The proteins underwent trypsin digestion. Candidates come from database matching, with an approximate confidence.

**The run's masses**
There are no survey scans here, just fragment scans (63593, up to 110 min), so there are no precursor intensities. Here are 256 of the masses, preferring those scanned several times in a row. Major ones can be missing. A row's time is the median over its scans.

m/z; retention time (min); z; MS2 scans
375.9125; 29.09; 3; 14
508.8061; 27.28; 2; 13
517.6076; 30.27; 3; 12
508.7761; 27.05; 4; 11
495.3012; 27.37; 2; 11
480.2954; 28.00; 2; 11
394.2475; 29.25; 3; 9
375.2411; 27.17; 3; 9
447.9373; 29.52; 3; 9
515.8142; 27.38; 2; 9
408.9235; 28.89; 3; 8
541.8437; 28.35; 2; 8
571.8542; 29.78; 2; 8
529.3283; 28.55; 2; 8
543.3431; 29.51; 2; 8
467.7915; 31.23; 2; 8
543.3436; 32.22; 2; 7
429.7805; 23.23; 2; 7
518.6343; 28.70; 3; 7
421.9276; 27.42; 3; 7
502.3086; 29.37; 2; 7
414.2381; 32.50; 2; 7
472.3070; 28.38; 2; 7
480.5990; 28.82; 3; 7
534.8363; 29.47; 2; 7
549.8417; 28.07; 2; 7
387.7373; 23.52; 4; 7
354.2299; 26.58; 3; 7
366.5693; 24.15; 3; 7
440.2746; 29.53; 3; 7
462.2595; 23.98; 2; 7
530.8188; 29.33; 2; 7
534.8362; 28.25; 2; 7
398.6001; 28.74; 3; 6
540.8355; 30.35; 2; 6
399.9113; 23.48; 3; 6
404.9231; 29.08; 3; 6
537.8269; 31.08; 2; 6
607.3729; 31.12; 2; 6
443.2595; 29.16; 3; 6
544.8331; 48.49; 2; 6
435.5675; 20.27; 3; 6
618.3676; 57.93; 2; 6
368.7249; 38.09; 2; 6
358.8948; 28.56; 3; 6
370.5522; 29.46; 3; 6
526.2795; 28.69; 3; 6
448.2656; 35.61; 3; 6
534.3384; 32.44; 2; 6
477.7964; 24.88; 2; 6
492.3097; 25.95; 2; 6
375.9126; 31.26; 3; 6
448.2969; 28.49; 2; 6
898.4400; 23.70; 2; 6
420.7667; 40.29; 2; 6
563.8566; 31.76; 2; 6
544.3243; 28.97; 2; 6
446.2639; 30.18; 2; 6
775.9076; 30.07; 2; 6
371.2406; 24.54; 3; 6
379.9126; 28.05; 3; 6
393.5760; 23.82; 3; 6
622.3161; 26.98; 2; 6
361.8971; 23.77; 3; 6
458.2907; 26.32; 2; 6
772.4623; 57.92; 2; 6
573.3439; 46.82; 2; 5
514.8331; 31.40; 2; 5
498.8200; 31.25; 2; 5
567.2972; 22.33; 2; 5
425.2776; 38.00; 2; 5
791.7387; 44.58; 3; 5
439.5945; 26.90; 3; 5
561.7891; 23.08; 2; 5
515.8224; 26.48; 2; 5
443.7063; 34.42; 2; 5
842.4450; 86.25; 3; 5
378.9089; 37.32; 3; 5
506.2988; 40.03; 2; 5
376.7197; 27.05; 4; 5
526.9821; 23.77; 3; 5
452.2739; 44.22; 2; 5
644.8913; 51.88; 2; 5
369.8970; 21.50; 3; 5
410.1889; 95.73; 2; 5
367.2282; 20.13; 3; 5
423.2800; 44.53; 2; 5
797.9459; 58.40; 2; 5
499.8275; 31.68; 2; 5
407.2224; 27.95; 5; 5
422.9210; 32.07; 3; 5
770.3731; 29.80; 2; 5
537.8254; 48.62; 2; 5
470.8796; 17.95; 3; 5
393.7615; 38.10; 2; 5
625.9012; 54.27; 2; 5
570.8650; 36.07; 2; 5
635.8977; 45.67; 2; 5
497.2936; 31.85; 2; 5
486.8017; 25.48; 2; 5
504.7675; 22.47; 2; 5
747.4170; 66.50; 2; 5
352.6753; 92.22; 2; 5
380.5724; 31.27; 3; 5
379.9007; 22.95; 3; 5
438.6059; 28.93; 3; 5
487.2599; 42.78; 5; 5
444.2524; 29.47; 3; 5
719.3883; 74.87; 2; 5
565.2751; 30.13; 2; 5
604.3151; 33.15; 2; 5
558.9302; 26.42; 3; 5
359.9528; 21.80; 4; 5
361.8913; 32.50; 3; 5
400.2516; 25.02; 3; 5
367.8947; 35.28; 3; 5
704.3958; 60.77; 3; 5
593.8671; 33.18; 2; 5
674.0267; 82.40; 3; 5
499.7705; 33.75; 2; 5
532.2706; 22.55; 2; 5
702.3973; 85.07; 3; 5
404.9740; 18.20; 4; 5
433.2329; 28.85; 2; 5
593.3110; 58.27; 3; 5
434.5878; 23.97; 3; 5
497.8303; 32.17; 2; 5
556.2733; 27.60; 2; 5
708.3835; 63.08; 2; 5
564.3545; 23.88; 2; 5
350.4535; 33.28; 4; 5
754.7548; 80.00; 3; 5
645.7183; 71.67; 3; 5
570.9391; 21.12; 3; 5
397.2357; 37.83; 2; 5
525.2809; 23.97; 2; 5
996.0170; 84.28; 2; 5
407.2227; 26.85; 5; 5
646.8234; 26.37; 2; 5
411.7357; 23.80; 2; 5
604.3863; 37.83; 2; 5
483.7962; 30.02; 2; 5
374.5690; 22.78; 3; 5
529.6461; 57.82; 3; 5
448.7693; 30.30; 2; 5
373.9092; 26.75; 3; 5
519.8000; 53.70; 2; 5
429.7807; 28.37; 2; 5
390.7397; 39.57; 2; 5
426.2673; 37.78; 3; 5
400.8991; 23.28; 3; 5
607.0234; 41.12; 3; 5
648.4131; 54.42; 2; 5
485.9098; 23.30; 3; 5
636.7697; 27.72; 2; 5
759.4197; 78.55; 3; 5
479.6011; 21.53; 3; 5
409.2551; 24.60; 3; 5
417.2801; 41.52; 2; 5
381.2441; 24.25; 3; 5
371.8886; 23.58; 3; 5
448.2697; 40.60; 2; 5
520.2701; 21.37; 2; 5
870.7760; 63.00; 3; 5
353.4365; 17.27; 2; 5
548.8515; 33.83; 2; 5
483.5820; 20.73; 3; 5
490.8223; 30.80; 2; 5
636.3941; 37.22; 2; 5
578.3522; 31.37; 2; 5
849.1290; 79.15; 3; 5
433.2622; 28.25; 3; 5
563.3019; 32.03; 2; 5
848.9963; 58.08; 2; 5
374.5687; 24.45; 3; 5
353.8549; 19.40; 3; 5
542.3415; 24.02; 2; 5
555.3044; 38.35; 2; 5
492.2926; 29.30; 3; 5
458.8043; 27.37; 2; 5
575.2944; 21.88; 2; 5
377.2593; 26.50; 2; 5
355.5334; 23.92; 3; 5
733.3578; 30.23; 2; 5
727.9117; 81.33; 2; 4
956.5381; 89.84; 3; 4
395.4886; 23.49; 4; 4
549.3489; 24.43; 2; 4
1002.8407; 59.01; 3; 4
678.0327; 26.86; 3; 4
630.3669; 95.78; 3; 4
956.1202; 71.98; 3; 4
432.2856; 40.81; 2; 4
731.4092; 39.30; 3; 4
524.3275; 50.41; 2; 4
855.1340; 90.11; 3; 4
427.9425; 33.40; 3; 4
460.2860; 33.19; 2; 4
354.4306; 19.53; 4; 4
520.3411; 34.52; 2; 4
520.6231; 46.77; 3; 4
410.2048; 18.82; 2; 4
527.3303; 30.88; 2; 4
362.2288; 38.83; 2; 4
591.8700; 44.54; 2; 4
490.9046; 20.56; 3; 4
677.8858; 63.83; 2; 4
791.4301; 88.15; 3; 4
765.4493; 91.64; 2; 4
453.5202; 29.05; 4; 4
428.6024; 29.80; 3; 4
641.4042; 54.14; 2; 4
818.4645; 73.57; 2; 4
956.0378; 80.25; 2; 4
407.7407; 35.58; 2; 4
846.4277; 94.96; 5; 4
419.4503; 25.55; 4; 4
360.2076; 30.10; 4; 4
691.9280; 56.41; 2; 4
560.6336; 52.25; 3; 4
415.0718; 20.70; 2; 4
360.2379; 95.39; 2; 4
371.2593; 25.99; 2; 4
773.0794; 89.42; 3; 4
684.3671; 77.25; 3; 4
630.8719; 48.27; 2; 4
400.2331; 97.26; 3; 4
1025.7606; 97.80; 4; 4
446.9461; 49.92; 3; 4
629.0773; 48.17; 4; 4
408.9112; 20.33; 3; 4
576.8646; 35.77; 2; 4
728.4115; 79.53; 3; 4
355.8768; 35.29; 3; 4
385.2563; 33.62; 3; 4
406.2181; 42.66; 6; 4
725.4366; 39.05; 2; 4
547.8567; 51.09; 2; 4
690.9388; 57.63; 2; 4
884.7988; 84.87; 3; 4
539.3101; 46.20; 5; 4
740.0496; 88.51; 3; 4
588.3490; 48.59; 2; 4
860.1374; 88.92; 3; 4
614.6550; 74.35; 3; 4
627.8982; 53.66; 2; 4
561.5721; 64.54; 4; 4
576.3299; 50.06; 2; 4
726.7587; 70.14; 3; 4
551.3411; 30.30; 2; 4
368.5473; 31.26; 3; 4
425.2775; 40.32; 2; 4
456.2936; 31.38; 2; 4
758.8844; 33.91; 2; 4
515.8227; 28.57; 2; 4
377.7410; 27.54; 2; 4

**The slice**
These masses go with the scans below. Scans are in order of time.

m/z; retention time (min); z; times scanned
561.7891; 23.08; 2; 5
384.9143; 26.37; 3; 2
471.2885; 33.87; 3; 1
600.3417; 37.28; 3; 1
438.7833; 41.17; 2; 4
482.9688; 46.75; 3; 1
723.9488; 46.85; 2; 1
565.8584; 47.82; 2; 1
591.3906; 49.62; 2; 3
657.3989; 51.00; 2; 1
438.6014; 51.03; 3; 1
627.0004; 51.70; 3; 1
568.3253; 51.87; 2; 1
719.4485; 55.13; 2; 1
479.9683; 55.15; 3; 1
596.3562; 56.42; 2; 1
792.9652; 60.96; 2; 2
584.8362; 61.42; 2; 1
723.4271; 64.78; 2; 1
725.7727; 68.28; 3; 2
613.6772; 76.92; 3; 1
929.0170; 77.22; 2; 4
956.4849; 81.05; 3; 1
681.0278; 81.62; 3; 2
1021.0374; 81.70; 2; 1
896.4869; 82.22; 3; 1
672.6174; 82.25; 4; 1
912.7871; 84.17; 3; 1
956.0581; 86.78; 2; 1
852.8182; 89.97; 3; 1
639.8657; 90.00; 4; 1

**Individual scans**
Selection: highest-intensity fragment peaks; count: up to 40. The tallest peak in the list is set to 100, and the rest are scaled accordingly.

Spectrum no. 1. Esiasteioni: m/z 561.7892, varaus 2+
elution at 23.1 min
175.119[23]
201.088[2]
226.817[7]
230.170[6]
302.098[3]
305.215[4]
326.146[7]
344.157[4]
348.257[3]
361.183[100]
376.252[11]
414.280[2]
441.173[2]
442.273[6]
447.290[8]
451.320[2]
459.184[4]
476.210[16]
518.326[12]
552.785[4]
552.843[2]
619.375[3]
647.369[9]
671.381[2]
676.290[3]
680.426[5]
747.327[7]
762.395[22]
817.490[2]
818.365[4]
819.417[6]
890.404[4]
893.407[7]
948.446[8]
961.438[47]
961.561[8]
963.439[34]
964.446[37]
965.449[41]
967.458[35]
Annotation:
y1 +R 175.119
y3 +GE 361.183
y4 +D 476.210
y6 +AE 676.290
y7 +A 747.327
b1 +(tmtpro)-A 376.252
b2 +A 447.290
b3 +A 518.326
b4 +E 647.369
b5 +D 762.395
b6 +G 819.417
y3-NH3 344.157
y4-NH3 459.184
a1 348.257
a4 619.375
p-H2O++ 552.785
int(AE) 201.088
int(EDG) 302.098
cleaved tag 305.215
Leading candidate: (tmtpro)-AAAEDGER
Confidence in the match: very high
Could also be: nothing close

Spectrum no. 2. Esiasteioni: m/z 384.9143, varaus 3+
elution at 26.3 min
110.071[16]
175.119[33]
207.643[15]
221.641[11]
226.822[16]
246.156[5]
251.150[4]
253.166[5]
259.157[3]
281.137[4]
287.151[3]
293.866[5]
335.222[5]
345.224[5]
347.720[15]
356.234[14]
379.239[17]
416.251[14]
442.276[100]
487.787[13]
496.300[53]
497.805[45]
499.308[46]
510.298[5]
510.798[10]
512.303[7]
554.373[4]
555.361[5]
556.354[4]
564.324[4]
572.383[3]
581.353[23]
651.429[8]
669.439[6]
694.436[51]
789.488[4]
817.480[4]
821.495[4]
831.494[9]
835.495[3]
Annotation:
y1 +R 175.119
y2 +A 246.156
y3 +V 345.224
b1 +(tmtpro)-H 442.276
b1++ 221.641
b2 +L 555.361
b3++ +R 356.234
y5-NH3 581.353
b3-NH3 694.436
b3-NH3++ 347.720
p-NH3+++ 379.239
Imm-H 110.071
Leading candidate: (tmtpro)-HLRPVAR
Confidence in the match: very high
Could also be: nothing close

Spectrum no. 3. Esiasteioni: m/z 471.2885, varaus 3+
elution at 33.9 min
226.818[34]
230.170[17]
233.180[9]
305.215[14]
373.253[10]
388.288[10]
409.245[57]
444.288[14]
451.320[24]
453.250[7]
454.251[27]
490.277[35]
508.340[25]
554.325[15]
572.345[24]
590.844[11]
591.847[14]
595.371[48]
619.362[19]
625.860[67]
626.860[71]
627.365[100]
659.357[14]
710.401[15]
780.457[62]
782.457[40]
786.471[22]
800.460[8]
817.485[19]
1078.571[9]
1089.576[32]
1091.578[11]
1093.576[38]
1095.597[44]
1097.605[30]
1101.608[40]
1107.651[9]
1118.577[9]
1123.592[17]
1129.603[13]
Annotation:
y1 +K(tmtpro) 451.320
y2 +G 508.340
y3 +S 595.371
y4 +D 710.401
b4 817.485
b4++ 409.245
b2-NH3 572.345
b4-NH3 800.460
cleaved tag 305.215
Leading candidate: (tmtpro)-RQLDSGK(tmtpro)
Confidence in the match: very high
Could also be: nothing close

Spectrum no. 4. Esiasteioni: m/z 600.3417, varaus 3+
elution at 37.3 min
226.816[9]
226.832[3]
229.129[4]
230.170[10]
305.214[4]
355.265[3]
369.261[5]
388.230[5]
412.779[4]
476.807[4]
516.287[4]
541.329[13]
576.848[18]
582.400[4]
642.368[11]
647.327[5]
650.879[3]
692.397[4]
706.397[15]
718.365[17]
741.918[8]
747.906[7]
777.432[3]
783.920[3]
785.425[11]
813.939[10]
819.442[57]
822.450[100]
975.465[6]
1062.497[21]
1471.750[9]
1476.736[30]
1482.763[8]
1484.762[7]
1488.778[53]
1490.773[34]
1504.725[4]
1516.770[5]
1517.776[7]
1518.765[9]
Annotation:
y4 388.230
y5 +Q 516.287
y6 +M 647.327
y7 +A 718.365
y9 +QE 975.465
y10 +S 1062.497
b1++ +(tmtpro)-K(tmtpro) 369.261
b2++ +S 412.779
b3++ +Q 476.807
b4++ +E 541.329
b5++ +A 576.848
b6++ +M 642.368
b7++ +Q 706.397
b8++ +A 741.918
b9++ +A 777.432
y2-NH3 229.129
cleaved tag 305.214
Leading candidate: (tmtpro)-K(tmtpro)SQEAMQAAAR
Confidence in the match: very high
Could also be: nothing close

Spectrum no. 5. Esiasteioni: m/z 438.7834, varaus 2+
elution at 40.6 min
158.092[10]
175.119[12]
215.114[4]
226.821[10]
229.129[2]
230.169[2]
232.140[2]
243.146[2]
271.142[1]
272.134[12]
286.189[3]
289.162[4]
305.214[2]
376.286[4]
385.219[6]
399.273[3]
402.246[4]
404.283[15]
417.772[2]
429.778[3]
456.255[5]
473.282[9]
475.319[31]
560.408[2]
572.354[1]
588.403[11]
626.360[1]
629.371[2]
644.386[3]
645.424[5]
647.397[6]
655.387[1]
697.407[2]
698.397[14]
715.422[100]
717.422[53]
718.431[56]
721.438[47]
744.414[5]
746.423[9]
Annotation: no ion series assigned
Leading candidate: unknown

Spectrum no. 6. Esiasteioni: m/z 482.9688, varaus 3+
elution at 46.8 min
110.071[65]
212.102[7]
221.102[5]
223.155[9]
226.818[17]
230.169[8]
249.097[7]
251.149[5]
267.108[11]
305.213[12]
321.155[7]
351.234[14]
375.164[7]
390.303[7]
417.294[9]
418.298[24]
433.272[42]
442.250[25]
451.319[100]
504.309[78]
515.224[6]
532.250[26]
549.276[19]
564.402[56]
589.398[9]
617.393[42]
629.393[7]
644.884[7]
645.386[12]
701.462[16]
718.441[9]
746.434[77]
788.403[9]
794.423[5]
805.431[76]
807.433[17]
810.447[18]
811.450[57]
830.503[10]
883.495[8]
Annotation:
y1 +K(tmtpro) 451.319
y2 +I 564.402
y3 +H 701.462
y3++ 351.234
y4 +E 830.503
b1 +(tmtpro)-Q 433.272
b2 +A 504.309
b3 +I 617.393
b4 +E 746.434
b5 +H 883.495
b5++ 442.250
a3 589.398
a4 718.441
int(HI-CO) 223.155
int(EH-H2O) 249.097
int(HI) 251.149
int(EH) 267.108
Imm-H 110.071
cleaved tag 305.213
Leading candidate: (tmtpro)-QAIEHIK(tmtpro)
Confidence in the match: very high
Could also be: nothing close

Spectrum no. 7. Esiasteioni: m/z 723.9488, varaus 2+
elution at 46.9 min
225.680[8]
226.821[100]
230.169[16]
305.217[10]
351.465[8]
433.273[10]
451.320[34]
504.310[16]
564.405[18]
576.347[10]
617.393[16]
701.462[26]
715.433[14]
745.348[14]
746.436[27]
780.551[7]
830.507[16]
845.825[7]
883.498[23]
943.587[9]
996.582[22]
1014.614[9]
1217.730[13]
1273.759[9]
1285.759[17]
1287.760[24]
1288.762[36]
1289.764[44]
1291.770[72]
Same neutral mass as scan 6, at another charge and at about the same time. Shared peaks include that scan's b2, b3, b4, b5, y1, y2, y3 and y4.
Annotation:
y1 +K(tmtpro) 451.320
y2 +I 564.405
y3 +H 701.462
y4 +E 830.507
y5 +I 943.587
b1 +(tmtpro)-Q 433.273
b2 +A 504.310
b3 +I 617.393
b4 +E 746.436
b5 +H 883.498
b6 +I 996.582
p-NH3++ 715.433
cleaved tag 305.217
Leading candidate: (tmtpro)-QAIEHIK(tmtpro)
Confidence in the match: very high
Could also be: nothing close

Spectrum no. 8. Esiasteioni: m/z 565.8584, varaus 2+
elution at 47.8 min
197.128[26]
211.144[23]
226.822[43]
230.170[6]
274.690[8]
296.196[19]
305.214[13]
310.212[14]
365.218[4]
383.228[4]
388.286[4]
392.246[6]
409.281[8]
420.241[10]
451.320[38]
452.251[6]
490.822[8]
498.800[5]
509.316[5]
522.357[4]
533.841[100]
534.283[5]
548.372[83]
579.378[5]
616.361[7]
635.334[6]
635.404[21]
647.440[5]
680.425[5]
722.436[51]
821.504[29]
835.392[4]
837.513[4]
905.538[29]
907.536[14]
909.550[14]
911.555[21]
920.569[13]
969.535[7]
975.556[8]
Annotation:
y1 +K(tmtpro) 451.320
y2 +P 548.372
y3 +S 635.404
y4 +S 722.436
y5 +V 821.504
y6 +V 920.569
y7++ +P 509.316
b2 +IP 211.144
b3 +V 310.212
b4 +V 409.281
int(PV) 197.128
int(PVV) 296.196
int(PVVS) 383.228
cleaved tag 305.214
Leading candidate: IPVVSSPK(tmtpro)
Confidence in the match: very high
Could also be: nothing close

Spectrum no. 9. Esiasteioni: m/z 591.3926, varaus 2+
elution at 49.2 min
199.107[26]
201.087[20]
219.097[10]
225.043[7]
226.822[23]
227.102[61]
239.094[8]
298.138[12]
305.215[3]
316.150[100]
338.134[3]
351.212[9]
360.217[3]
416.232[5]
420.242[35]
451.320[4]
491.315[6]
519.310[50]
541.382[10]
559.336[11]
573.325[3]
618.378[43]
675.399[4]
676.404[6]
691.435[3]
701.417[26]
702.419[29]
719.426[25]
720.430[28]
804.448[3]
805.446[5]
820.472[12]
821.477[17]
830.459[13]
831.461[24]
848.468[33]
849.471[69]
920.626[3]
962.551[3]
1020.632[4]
Annotation: no ion series assigned
Leading candidate: no reliable match

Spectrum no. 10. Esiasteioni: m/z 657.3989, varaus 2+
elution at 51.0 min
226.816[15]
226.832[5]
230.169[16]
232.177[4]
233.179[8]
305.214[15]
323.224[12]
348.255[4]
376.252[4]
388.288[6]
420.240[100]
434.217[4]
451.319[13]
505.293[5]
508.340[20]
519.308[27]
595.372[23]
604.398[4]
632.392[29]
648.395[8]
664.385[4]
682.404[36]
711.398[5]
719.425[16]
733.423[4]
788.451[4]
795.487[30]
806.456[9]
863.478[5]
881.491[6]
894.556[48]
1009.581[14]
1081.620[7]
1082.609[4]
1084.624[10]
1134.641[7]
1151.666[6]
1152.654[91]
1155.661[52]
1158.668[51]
Annotation:
y1 +K(tmtpro) 451.319
y2 +G 508.340
y3 +S 595.372
y4 +S 682.404
y5 +L 795.487
y6 +V 894.556
b1 +(tmtpro)-N(deam) 420.240
b2 +V 519.308
b3 +L 632.392
b4 +S 719.425
b5 +S 806.456
b6 +G 863.478
b5-H2O 788.451
a3 604.398
p-H2O++ 648.395
cleaved tag 305.214
Leading candidate: (tmtpro)-N(deam)VLSSGK(tmtpro)
Confidence in the match: very high
Could also be: nothing close

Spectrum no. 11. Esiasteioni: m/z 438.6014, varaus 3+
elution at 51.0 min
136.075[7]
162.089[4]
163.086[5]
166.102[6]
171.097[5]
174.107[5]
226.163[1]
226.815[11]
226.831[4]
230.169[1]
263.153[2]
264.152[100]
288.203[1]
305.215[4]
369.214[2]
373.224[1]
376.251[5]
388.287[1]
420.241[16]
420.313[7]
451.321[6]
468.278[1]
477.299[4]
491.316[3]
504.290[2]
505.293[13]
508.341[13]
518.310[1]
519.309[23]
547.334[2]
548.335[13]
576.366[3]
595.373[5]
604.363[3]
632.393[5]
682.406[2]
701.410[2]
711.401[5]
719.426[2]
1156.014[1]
Same neutral mass as scan 10, at another charge and at about the same time. Shared peaks include scan 10's b1, b2, b3, b4, y1, y2, y3 and y4.
Annotation:
y1 +K(tmtpro) 451.321
y1++ 226.163
y2 +G 508.341
y3 +S 595.373
y4 +S 682.406
b1 +(tmtpro)-N(deam) 420.241
b2 +V 519.309
b3 +L 632.393
b4 +S 719.426
b4-H2O 701.410
a2 491.316
cleaved tag 305.215
Leading candidate: (tmtpro)-N(deam)VLSSGK(tmtpro)
Confidence in the match: very high
Could also be: nothing close

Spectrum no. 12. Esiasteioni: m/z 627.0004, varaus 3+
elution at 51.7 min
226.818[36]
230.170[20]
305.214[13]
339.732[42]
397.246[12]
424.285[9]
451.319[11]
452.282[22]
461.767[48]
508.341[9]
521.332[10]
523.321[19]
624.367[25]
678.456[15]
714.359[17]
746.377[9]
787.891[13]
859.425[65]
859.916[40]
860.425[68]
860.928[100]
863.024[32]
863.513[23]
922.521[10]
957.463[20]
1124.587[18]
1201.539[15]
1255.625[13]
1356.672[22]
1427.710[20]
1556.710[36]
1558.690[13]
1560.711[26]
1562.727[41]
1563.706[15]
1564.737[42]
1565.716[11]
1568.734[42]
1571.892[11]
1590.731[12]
Annotation:
y3 +K(tmtpro)AR 678.456
y3++ 339.732
y4++ +D 397.246
y5 +E 922.521
y5++ 461.767
y7 +SD 1124.587
y8 +M 1255.625
y9 +T 1356.672
y10 +A 1427.710
y10++ 714.359
b1 +(tmtpro)-F 452.282
b2 +A 523.321
b3 +T 624.367
b6 +MSD 957.463
b8 +ED 1201.539
a1 424.285
cleaved tag 305.214
Leading candidate: (tmtpro)-FATMSDEDK(tmtpro)AR
Confidence in the match: very high
Could also be: nothing close

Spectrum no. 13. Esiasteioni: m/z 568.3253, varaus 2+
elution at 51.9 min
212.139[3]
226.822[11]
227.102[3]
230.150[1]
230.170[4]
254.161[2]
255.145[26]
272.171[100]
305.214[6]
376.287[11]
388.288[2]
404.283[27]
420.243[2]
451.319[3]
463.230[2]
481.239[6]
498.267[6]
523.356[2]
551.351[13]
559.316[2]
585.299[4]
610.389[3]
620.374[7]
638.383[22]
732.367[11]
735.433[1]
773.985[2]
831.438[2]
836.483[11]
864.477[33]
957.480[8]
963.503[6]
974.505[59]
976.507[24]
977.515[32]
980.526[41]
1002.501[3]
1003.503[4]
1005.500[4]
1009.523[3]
Annotation:
y2 +PR 272.171
y4 +PE 498.267
y5 +S 585.299
y6 +F 732.367
b1 +(tmtpro)-V 404.283
b2 +F 551.351
b3 +S 638.383
b4 +P 735.433
b5 +E 864.477
y2-H2O 254.161
y2-NH3 255.145
y4-NH3 481.239
b3-H2O 620.374
a1 376.287
a2 523.356
a3 610.389
a5 836.483
p-H2O++ 559.316
int(PE) 227.102
cleaved tag 305.214
Leading candidate: (tmtpro)-VFSPEPR
Confidence in the match: very high
Could also be: nothing close

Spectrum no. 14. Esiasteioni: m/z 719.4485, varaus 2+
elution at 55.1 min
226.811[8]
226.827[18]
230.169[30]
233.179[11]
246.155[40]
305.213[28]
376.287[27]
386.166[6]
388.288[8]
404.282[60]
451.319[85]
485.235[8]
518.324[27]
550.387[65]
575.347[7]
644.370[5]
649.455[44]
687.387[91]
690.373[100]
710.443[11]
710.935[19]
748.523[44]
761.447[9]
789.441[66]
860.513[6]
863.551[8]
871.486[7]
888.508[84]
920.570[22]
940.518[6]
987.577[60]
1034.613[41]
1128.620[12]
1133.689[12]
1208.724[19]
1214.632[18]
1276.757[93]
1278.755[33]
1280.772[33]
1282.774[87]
Annotation:
y1 +K(tmtpro) 451.319
y2 +V 550.387
y3 +V 649.455
y4 +V 748.523
y5 +D 863.551
y6 +G 920.570
y7 +N 1034.613
b1 +(tmtpro)-V 404.282
b2 +N 518.324
b3 +G 575.347
b4 +D 690.373
b5 +V 789.441
b6 +V 888.508
b7 +V 987.577
b6-NH3 871.486
a1 376.287
a5 761.447
a6 860.513
p-H2O++ 710.443
p-NH3++ 710.935
int(NGDV) 386.166
cleaved tag 305.213
Leading candidate: (tmtpro)-VNGDVVVK(tmtpro)
Confidence in the match: very high
Could also be: nothing close

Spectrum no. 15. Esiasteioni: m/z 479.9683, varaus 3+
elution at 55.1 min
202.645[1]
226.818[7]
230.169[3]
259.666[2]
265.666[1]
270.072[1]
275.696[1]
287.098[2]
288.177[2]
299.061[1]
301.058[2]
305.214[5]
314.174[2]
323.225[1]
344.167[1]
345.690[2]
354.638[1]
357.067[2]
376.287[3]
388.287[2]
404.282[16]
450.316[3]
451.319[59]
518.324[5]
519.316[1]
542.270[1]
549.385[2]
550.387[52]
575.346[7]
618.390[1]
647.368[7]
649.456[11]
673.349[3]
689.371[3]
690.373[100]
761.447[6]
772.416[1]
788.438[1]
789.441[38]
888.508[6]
Same neutral mass as scan 14, in a different charge state and at about the same time. The peaks in common include scan 14's b2, b3, b4, b5, b6, y1, y2 and y3.
Annotation:
y1 +K(tmtpro) 451.319
y2 +V 550.387
y2++ 275.696
y3 +V 649.456
b1 +(tmtpro)-V 404.282
b2 +N 518.324
b3 +G 575.346
b4 +D 690.373
b5 +V 789.441
b6 +V 888.508
b4-NH3 673.349
b5-NH3 772.416
a1 376.287
a5 761.447
int(NGD) 287.098
cleaved tag 305.214
Leading candidate: (tmtpro)-VNGDVVVK(tmtpro)
Confidence in the match: very high
Could also be: nothing close

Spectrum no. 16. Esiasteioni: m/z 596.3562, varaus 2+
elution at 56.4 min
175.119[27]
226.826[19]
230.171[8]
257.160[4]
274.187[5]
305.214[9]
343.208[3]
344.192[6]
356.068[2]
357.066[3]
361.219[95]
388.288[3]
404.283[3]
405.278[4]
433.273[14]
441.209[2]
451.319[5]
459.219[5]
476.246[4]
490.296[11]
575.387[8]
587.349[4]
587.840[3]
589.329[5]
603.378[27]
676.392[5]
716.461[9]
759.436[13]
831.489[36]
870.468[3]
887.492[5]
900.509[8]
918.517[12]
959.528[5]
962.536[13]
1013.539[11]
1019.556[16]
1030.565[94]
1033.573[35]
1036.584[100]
Annotation:
y1 +R 175.119
y2 +V 274.187
y3 +S 361.219
y4 +D 476.246
y5 +L 589.329
y7 +GI 759.436
b1 +(tmtpro)-Q 433.273
b2 +G 490.296
b3 +I 603.378
b4 +L 716.461
b5 +D 831.489
b6 +S 918.517
y2-NH3 257.160
y3-H2O 343.208
y3-NH3 344.192
y4-NH3 459.219
b6-H2O 900.509
a1 405.278
a3 575.387
p-H2O++ 587.349
p-NH3++ 587.840
cleaved tag 305.214
Leading candidate: (tmtpro)-QGILDSVR
Confidence in the match: high
Could also be: (tmtpro)-QGIIDSVR (very low)

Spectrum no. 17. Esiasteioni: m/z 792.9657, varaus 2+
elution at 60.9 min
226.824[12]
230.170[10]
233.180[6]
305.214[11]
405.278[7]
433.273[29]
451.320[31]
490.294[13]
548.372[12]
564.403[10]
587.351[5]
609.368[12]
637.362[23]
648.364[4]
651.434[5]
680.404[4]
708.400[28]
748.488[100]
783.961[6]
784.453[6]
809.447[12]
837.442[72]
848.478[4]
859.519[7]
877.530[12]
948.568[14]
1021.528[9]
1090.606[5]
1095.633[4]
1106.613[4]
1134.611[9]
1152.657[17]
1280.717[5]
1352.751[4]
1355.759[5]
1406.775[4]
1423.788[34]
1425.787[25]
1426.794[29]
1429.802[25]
Annotation:
y1 +K(tmtpro) 451.320
y2 +L 564.403
y3 +S 651.434
y4 +P 748.488
y5 +E 877.530
y6 +A 948.568
y7 +F 1095.633
y8 +G 1152.657
b1 +(tmtpro)-Q 433.273
b2 +G 490.294
b3 +F 637.362
b4 +A 708.400
b5 +E 837.442
b7 +PS 1021.528
b8 +L 1134.611
y5-H2O 859.519
a1 405.278
a3 609.368
a4 680.404
a5 809.447
a8 1106.613
p-H2O++ 783.961
p-NH3++ 784.453
cleaved tag 305.214
Leading candidate: (tmtpro)-QGFAEPSLK(tmtpro)
Confidence in the match: very high
Could also be: nothing close

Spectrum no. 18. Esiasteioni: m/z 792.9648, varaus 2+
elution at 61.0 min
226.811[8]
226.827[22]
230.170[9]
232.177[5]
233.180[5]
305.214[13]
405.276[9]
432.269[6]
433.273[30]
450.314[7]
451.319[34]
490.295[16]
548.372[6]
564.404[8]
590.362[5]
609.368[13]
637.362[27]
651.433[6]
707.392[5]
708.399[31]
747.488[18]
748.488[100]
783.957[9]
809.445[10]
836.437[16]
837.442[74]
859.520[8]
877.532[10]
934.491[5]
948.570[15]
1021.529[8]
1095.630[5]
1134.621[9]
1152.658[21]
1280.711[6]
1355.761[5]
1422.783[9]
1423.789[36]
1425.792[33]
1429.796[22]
The same precursor as scan 17 and at about the same time. The peaks in common include that scan's y1, y2, y3, y4, y5, y6, y7 and y8.
Annotation:
y1 +K(tmtpro) 451.319
y2 +L 564.404
y3 +S 651.433
y4 +P 748.488
y5 +E 877.532
y6 +A 948.570
y7 +F 1095.630
y8 +G 1152.658
b1 +(tmtpro)-Q 433.273
b2 +G 490.295
b3 +F 637.362
b4 +A 708.399
b5 +E 837.442
b6 +P 934.491
b7 +S 1021.529
b8 +L 1134.621
y5-H2O 859.520
a1 405.276
a3 609.368
a5 809.445
p-H2O++ 783.957
cleaved tag 305.214
Leading candidate: (tmtpro)-QGFAEPSLK(tmtpro)
Confidence in the match: very high
Could also be: nothing close

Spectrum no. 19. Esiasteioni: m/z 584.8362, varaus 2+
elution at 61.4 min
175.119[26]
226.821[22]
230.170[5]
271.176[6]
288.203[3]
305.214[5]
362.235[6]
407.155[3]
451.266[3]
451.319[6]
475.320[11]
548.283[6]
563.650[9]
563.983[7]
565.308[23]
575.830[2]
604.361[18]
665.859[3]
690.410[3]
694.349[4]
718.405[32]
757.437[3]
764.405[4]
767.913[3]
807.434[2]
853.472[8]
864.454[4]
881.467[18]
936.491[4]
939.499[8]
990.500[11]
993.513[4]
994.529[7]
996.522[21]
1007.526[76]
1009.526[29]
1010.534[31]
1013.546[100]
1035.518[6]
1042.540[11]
Annotation:
y1 +R 175.119
y2 +L 288.203
y3 +Y 451.266
y4 +N 565.308
y5 +E 694.349
y6 +I 807.434
b1 +(tmtpro)-G 362.235
b2 +I 475.320
b3 +E 604.361
b4 +N 718.405
b5 +Y 881.467
y2-NH3 271.176
y4-NH3 548.283
a4 690.410
a5 853.472
p-H2O++ 575.830
int(ENY) 407.155
cleaved tag 305.214
Leading candidate: (tmtpro)-GIENYLR
Confidence in the match: very high
Could also be: nothing close

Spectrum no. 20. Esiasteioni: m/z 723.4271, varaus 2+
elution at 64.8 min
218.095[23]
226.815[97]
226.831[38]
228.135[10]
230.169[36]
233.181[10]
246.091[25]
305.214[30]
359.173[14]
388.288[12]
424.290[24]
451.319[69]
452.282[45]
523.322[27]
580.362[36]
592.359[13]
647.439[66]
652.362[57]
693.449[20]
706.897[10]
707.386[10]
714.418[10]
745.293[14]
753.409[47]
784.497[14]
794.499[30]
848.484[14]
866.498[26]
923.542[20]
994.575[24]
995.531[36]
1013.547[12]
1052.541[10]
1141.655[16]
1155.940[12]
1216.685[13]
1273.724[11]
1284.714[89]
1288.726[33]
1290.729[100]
Annotation:
y1 +K(tmtpro) 451.319
y2 +E 580.362
y3 +L 693.449
y4 +T 794.499
y5 +Q(deam) 923.542
y6 +A 994.575
b1 +(tmtpro)-F 452.282
b2 +A 523.322
b3 +Q(deam) 652.362
b4 +T 753.409
b5 +L 866.498
b6 +E 995.531
b5-H2O 848.484
a1 424.290
p-H2O++ 714.418
cleaved tag 305.214
Leading candidate: (tmtpro)-FAQ(deam)TLEK(tmtpro)
Confidence in the match: very high
Could also be: nothing close

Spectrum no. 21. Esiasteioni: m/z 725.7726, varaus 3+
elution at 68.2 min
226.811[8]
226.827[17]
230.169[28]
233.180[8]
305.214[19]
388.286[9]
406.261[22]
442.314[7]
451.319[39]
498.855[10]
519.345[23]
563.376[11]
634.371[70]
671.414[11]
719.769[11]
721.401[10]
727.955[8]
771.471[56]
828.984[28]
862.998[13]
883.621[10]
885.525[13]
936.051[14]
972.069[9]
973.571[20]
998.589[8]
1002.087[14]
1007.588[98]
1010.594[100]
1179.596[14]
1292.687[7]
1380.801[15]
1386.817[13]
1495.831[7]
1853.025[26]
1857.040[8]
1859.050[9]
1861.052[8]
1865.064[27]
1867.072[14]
Annotation:
y1 +K(tmtpro) 451.319
y2 +K(tmtpro) 883.621
y2++ 442.314
y3++ +L 498.855
y4++ +E 563.376
y6++ +SE 671.414
y7++ +L 727.955
y8++ +S 771.471
y9++ +N(deam) 828.984
y10++ +L 885.525
b1 +(tmtpro)-T 406.261
b2 +L 519.345
b3 +N(deam) 634.371
b4 +S 721.401
b8 1179.596
b9 +L 1292.687
b10++ +K(tmtpro) 862.998
p-H2O+++ 719.769
cleaved tag 305.214
Leading candidate: (tmtpro)-TLN(deam)SLSEELK(tmtpro)K(tmtpro)
Confidence in the match: very high
Could also be: nothing close

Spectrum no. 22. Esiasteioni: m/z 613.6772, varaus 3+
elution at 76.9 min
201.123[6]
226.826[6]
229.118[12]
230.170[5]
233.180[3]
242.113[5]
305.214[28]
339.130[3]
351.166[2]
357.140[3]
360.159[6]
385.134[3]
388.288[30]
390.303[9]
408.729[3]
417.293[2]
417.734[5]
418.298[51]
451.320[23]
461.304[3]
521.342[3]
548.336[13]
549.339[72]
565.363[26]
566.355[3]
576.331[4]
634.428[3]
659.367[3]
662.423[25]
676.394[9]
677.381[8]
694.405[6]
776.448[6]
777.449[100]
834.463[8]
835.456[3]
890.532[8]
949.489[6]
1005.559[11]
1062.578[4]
Annotation:
y1 +K(tmtpro) 451.320
y2 +N 565.363
y3 +E 694.405
y6 +D(-h2o)GT 949.489
y7 +L 1062.578
b1 +(tmtpro)-I 418.298
b2 +M 549.339
b3 +I 662.423
b4 +D 777.449
b5 +L 890.532
y2-NH3 548.336
y3-H2O 676.394
y3-NH3 677.381
y5-H2O 834.463
y5-H2O++ 417.734
a1 390.303
a2 521.342
a3 634.428
int(ID-CO) 201.123
int(ID) 229.118
int(MID) 360.159
int(D(-h2o)GTE) 385.134
cleaved tag 305.214
Leading candidate: (tmtpro)-IMIDLD(-h2o)GTENK(tmtpro)
Confidence in the match: very low
Could also be: (tmtpro)-IMIDLDGT(-h2o)ENK(tmtpro) (very low)

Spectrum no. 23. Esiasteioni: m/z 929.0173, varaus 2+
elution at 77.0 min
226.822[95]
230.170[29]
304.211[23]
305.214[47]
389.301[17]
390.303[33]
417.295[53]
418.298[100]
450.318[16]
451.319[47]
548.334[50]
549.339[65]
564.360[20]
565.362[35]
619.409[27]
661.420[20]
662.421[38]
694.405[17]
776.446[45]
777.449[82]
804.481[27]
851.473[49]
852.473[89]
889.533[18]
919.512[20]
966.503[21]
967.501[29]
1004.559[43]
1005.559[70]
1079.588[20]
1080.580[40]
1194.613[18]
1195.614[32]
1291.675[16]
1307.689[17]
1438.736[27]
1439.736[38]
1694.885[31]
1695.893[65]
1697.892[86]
Annotation:
y1 +K(tmtpro) 451.319
y2 +N 565.362
y3 +E 694.405
y5 +GT 852.473
y6 +D 967.501
y7 +L 1080.580
y8 +D 1195.614
y10 +MI 1439.736
b1 +(tmtpro)-I 418.298
b2 +M 549.339
b3 +I 662.421
b4 +D 777.449
b6 +LD 1005.559
y2-NH3 548.334
y9-NH3 1291.675
a1 390.303
cleaved tag 305.214
Leading candidate: (tmtpro)-IMIDLDGTENK(tmtpro)
Confidence in the match: very high
Could also be: nothing close

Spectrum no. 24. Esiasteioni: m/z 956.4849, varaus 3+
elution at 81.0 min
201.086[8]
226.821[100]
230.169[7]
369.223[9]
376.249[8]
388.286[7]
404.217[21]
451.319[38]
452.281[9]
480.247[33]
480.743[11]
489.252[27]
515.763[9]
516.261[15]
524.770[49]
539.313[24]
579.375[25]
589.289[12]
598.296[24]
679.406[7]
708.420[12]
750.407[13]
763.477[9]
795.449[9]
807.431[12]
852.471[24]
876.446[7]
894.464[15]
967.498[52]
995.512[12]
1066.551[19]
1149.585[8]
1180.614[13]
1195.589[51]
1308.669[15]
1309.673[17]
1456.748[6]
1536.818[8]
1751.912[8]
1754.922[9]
Annotation:
y1 +K(tmtpro) 451.319
y2 +Q 579.375
y3 +E 708.420
y4 +S 795.449
y5 +G 852.471
y6 +D 967.498
y8 +NV 1180.614
b1 +(tmtpro)-F 452.281
b2 +S 539.313
b4 +PN 750.407
b5 +G 807.431
b6 +S 894.464
b7 +T 995.512
b8 +A 1066.551
b9 +E 1195.589
b10 +I 1308.669
b6-H2O 876.446
int(AE) 201.086
b10 isotope 1309.673
Leading candidate: (tmtpro)-FSPNGSTAEIFTMNVDGSEQK(tmtpro)
Confidence in the match: very high
Could also be: nothing close

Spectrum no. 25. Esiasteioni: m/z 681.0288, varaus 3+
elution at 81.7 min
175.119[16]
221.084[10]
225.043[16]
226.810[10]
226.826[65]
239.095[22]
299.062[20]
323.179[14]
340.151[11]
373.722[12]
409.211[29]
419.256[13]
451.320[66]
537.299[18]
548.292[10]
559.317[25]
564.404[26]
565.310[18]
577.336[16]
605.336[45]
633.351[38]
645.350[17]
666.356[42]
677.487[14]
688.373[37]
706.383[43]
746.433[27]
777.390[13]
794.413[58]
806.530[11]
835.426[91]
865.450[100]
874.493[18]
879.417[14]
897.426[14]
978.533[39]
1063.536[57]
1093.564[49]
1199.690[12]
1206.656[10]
Annotation:
y1 +R 175.119
y4 +NYL 565.310
y5 +T 666.356
y6 +Q 794.413
y7 +A 865.450
y8 +L 978.533
y9 +D 1093.564
y10 +L 1206.656
b2 +(tmtpro)-GG 419.256
b3 +W 605.336
b4 +T 706.383
b5 +E 835.426
b7 +LD 1063.536
y6-NH3 777.390
b4-H2O 688.373
a3 577.336
Leading candidate: (tmtpro)-GGWTELDLAQTNYLR
Confidence in the match: very high
Could also be: nothing close
Looks chimeric with: (tmtpro)-AQEIQQAYELIK(tmtpro), charge 3, m/z 681.40; its peaks: y1 451.320, y2 564.404, b3 633.351, y3 677.487, b4 746.433, y4 806.530, b5 874.493

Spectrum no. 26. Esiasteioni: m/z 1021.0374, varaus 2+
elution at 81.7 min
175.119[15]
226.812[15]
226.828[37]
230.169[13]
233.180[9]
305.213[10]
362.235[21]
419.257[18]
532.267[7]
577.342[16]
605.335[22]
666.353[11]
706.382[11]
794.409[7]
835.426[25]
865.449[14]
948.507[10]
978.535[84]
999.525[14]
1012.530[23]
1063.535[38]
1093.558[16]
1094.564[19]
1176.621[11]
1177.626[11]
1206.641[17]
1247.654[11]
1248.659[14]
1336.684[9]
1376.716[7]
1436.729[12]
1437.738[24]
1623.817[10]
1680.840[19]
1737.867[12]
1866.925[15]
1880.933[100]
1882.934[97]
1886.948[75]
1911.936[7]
The same neutral mass as scan 25, in a different charge state and at about the same time. Recurring here: that scan's b7, y1, y5, y6, y7, y8, y9 and y10.
Annotation:
y1 +R 175.119
y5 666.353
y6 +Q 794.409
y7 +A 865.449
y8 +L 978.535
y9 +D 1093.558
y10 +L 1206.641
y12 +TE 1436.729
b1 +(tmtpro)-G 362.235
b2 +G 419.257
b3 +W 605.335
b4 +T 706.382
b5 +E 835.426
b6 +L 948.507
b7 +D 1063.535
b8 +L 1176.621
b9 +A 1247.654
a3 577.342
p-NH3++ 1012.530
cleaved tag 305.213
y9 isotope 1094.564
b8 isotope 1177.626
b9 isotope 1248.659
Leading candidate: (tmtpro)-GGWTELDLAQTNYLR
Confidence in the match: very high
Could also be: nothing close

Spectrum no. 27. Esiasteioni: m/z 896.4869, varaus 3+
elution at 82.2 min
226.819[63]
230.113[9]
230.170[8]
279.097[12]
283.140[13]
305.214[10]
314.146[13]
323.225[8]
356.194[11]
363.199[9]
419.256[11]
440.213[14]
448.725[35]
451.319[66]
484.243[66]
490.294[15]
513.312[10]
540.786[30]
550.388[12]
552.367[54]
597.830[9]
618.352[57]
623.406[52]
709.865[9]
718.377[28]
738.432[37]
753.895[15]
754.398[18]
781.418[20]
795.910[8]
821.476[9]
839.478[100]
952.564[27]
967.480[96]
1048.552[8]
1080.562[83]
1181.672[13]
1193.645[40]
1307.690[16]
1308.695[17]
Annotation:
y1 +K(tmtpro) 451.319
y2 +T 552.367
y3 +A 623.406
y4 +D 738.432
y5 +T 839.478
y6 +I 952.564
y8 +TQ 1181.672
b1 +(tmtpro)-N 419.256
b2 +A 490.294
b3 +Q 618.352
b4 +Y 781.418
b6 +DA 967.480
b7 +L 1080.562
b8 +L 1193.645
b9 +N 1307.690
int(TQ) 230.113
int(YD) 279.097
int(NQA) 314.146
int(LNQ) 356.194
cleaved tag 305.214
b9 isotope 1308.695
Leading candidate: (tmtpro)-NAQYDALLNQATQITDATK(tmtpro)
Confidence in the match: very high
Could also be: nothing close

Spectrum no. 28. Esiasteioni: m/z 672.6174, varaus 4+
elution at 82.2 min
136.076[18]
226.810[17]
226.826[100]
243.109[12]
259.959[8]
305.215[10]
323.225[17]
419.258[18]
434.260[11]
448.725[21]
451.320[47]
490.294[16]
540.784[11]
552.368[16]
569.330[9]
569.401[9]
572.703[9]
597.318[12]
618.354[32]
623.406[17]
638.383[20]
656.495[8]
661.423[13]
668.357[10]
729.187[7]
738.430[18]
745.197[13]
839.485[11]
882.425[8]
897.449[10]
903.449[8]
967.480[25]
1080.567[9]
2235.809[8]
The same neutral mass as scan 27, in a different charge state and at about the same time. Shared peaks include scan 27's b3, b6, b7, y1, y2, y3, y4 and y5.
Annotation:
y1 +K(tmtpro) 451.320
y2 +T 552.368
y3 +A 623.406
y4 +D 738.430
y5 +T 839.485
b1 +(tmtpro)-N 419.258
b2 +A 490.294
b3 +Q 618.354
b6 +YDA 967.480
b7 +L 1080.567
p-NH3++++ 668.357
int(NQ) 243.109
Imm-Y 136.076
cleaved tag 305.215
Leading candidate: (tmtpro)-NAQYDALLNQATQITDATK(tmtpro)
Confidence in the match: very high
Could also be: nothing close

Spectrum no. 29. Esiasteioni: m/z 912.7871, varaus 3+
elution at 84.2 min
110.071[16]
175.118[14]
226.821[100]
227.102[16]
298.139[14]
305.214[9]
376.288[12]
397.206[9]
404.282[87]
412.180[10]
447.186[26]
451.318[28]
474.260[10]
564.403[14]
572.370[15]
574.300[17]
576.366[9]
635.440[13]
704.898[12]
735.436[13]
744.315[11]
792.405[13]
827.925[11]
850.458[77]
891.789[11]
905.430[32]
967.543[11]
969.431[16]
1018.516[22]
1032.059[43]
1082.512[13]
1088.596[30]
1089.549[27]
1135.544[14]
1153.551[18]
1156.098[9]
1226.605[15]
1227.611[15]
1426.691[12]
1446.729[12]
Annotation:
y1 +R 175.118
y8 969.431
y9 +I 1082.512
y10 +A 1153.551
b1 +(tmtpro)-V 404.282
b3 +PA 572.370
b4 +Y 735.436
b5 +D 850.458
b11 1446.729
b12++ +H 792.405
b13++ +A 827.925
y8-CH4SO 905.430
y9-CH4SO 1018.516
y10-CH4SO 1089.549
y10-H2O 1135.544
y11-CH4SO 1226.605
y13-CH4SO 1426.691
a1 376.288
int(PEA) 298.139
int(PEAV) 397.206
int(PAYD) 447.186
Imm-H 110.071
cleaved tag 305.214
y11-CH4SO isotope 1227.611
Leading candidate: (tmtpro)-VPAYDPEAVAEHAIGMM(ox)MTLNR
Confidence in the match: very low
Could also be: (tmtpro)-VPAYDPEAVAEHAIGMMM(ox)TLNR (very low); (tmtpro)-VPAYDPEAVAEHAIGM(ox)MMTLNR (very low)

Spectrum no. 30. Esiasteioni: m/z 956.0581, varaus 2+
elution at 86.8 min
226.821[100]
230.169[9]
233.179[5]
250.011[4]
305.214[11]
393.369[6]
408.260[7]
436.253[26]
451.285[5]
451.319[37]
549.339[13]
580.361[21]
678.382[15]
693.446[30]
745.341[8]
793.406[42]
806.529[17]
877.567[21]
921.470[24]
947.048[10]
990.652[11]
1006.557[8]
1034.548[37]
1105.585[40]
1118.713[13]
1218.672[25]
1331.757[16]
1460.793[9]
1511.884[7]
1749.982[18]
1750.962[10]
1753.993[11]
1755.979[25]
Annotation:
y1 +K(tmtpro) 451.319
y2 +E 580.361
y3 +L 693.446
y4 +L 806.529
y5 +A 877.567
y6 +L 990.652
y7 +Q 1118.713
b1 +(tmtpro)-M 436.253
b2 +L 549.339
b3 +E 678.382
b4 +D 793.406
b5 +Q 921.470
b6 +L 1034.548
b7 +A 1105.585
b8 +L 1218.672
b9 +L 1331.757
b10 +E 1460.793
a1 408.260
a6 1006.557
p-H2O++ 947.048
cleaved tag 305.214
Leading candidate: (tmtpro)-MLEDQLALLEK(tmtpro)
Confidence in the match: moderate
Could also be: (tmtpro)-MLEDQLAILEK(tmtpro) (very low)

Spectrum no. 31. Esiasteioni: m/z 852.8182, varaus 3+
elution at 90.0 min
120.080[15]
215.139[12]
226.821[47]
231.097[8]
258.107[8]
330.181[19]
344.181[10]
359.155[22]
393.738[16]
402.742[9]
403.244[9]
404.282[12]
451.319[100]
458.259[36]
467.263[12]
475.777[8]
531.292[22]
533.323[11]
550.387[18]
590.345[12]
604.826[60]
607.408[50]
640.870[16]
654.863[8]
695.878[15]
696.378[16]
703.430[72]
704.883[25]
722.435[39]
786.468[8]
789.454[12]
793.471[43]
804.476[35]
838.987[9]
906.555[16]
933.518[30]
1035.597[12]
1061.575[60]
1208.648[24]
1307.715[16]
Annotation:
y1 +K(tmtpro) 451.319
y2 +V 550.387
y3 +G 607.408
y4 +D 722.435
y5 +A 793.471
y6 +I 906.555
y7 +E 1035.597
b1 +(tmtpro)-V 404.282
b2 +E 533.323
b3 +G 590.345
b4 +I 703.430
b5 +T 804.476
b6 +E 933.518
b7 +Q 1061.575
b8 +F 1208.648
b9 +V 1307.715
b5-H2O 786.468
int(IT) 215.139
int(TE) 231.097
int(EQ) 258.107
int(ITE) 344.181
int(TEQ) 359.155
Imm-F 120.080
Leading candidate: (tmtpro)-VEGITEQFVTLEIADGVK(tmtpro)
Confidence in the match: very high
Could also be: nothing close

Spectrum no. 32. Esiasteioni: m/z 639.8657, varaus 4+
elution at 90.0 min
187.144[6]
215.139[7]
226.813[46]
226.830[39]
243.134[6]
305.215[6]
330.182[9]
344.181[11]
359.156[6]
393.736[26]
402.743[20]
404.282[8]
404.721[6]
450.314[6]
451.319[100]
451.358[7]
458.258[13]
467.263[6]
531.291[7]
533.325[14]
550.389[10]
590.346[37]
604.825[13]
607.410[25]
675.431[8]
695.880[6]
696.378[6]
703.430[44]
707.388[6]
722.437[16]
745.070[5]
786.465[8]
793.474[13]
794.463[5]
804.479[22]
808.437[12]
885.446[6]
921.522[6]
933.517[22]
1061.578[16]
The same neutral mass as scan 31, at another charge and at about the same time. Recurring here: that scan's b5, b6, b7, y1, y2, y3, y4 and y5.
Annotation:
y1 +K(tmtpro) 451.319
y2 +V 550.389
y3 +G 607.410
y4 +D 722.437
y5 +A 793.474
b1 +(tmtpro)-V 404.282
b2 +E 533.325
b3 +G 590.346
b4 +I 703.430
b5 +T 804.479
b6 +E 933.517
b7 +Q 1061.578
b5-H2O 786.465
a4 675.431
int(IT-CO) 187.144
int(IT) 215.139
int(LE) 243.134
int(ITE) 344.181
int(TEQ) 359.156
cleaved tag 305.215
Leading candidate: (tmtpro)-VEGITEQFVTLEIADGVK(tmtpro)
Confidence in the match: very high
Could also be: nothing close

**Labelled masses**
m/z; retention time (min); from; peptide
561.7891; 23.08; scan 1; (tmtpro)-AAAEDGER
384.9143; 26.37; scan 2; (tmtpro)-HLRPVAR
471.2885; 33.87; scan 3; (tmtpro)-RQLDSGK(tmtpro)
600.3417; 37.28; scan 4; (tmtpro)-K(tmtpro)SQEAMQAAAR
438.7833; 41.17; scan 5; not assigned
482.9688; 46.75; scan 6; (tmtpro)-QAIEHIK(tmtpro)
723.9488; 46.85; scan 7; (tmtpro)-QAIEHIK(tmtpro)
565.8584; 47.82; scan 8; IPVVSSPK(tmtpro)
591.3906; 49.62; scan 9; not assigned
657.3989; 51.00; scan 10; (tmtpro)-N(deam)VLSSGK(tmtpro)
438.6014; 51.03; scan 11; (tmtpro)-N(deam)VLSSGK(tmtpro)
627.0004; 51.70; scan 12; (tmtpro)-FATMSDEDK(tmtpro)AR
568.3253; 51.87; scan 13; (tmtpro)-VFSPEPR
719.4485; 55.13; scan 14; (tmtpro)-VNGDVVVK(tmtpro)
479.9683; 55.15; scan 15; (tmtpro)-VNGDVVVK(tmtpro)
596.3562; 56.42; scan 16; (tmtpro)-QGILDSVR
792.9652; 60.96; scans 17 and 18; (tmtpro)-QGFAEPSLK(tmtpro)
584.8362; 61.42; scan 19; (tmtpro)-GIENYLR
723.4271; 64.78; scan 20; (tmtpro)-FAQ(deam)TLEK(tmtpro)
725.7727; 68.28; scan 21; (tmtpro)-TLN(deam)SLSEELK(tmtpro)K(tmtpro)
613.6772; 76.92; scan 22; (tmtpro)-IMIDLD(-h2o)GTENK(tmtpro) (only a guess)
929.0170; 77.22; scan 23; (tmtpro)-IMIDLDGTENK(tmtpro)
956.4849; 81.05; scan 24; (tmtpro)-FSPNGSTAEIFTMNVDGSEQK(tmtpro)
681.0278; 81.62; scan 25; (tmtpro)-GGWTELDLAQTNYLR
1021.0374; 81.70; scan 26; (tmtpro)-GGWTELDLAQTNYLR
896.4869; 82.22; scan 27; (tmtpro)-NAQYDALLNQATQITDATK(tmtpro)
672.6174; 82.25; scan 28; (tmtpro)-NAQYDALLNQATQITDATK(tmtpro)
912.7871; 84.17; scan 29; (tmtpro)-VPAYDPEAVAEHAIGMM(ox)MTLNR (site uncertain)
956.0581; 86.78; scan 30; (tmtpro)-MLEDQLALLEK(tmtpro) (I or L uncertain)
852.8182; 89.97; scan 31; (tmtpro)-VEGITEQFVTLEIADGVK(tmtpro)
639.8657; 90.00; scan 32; (tmtpro)-VEGITEQFVTLEIADGVK(tmtpro)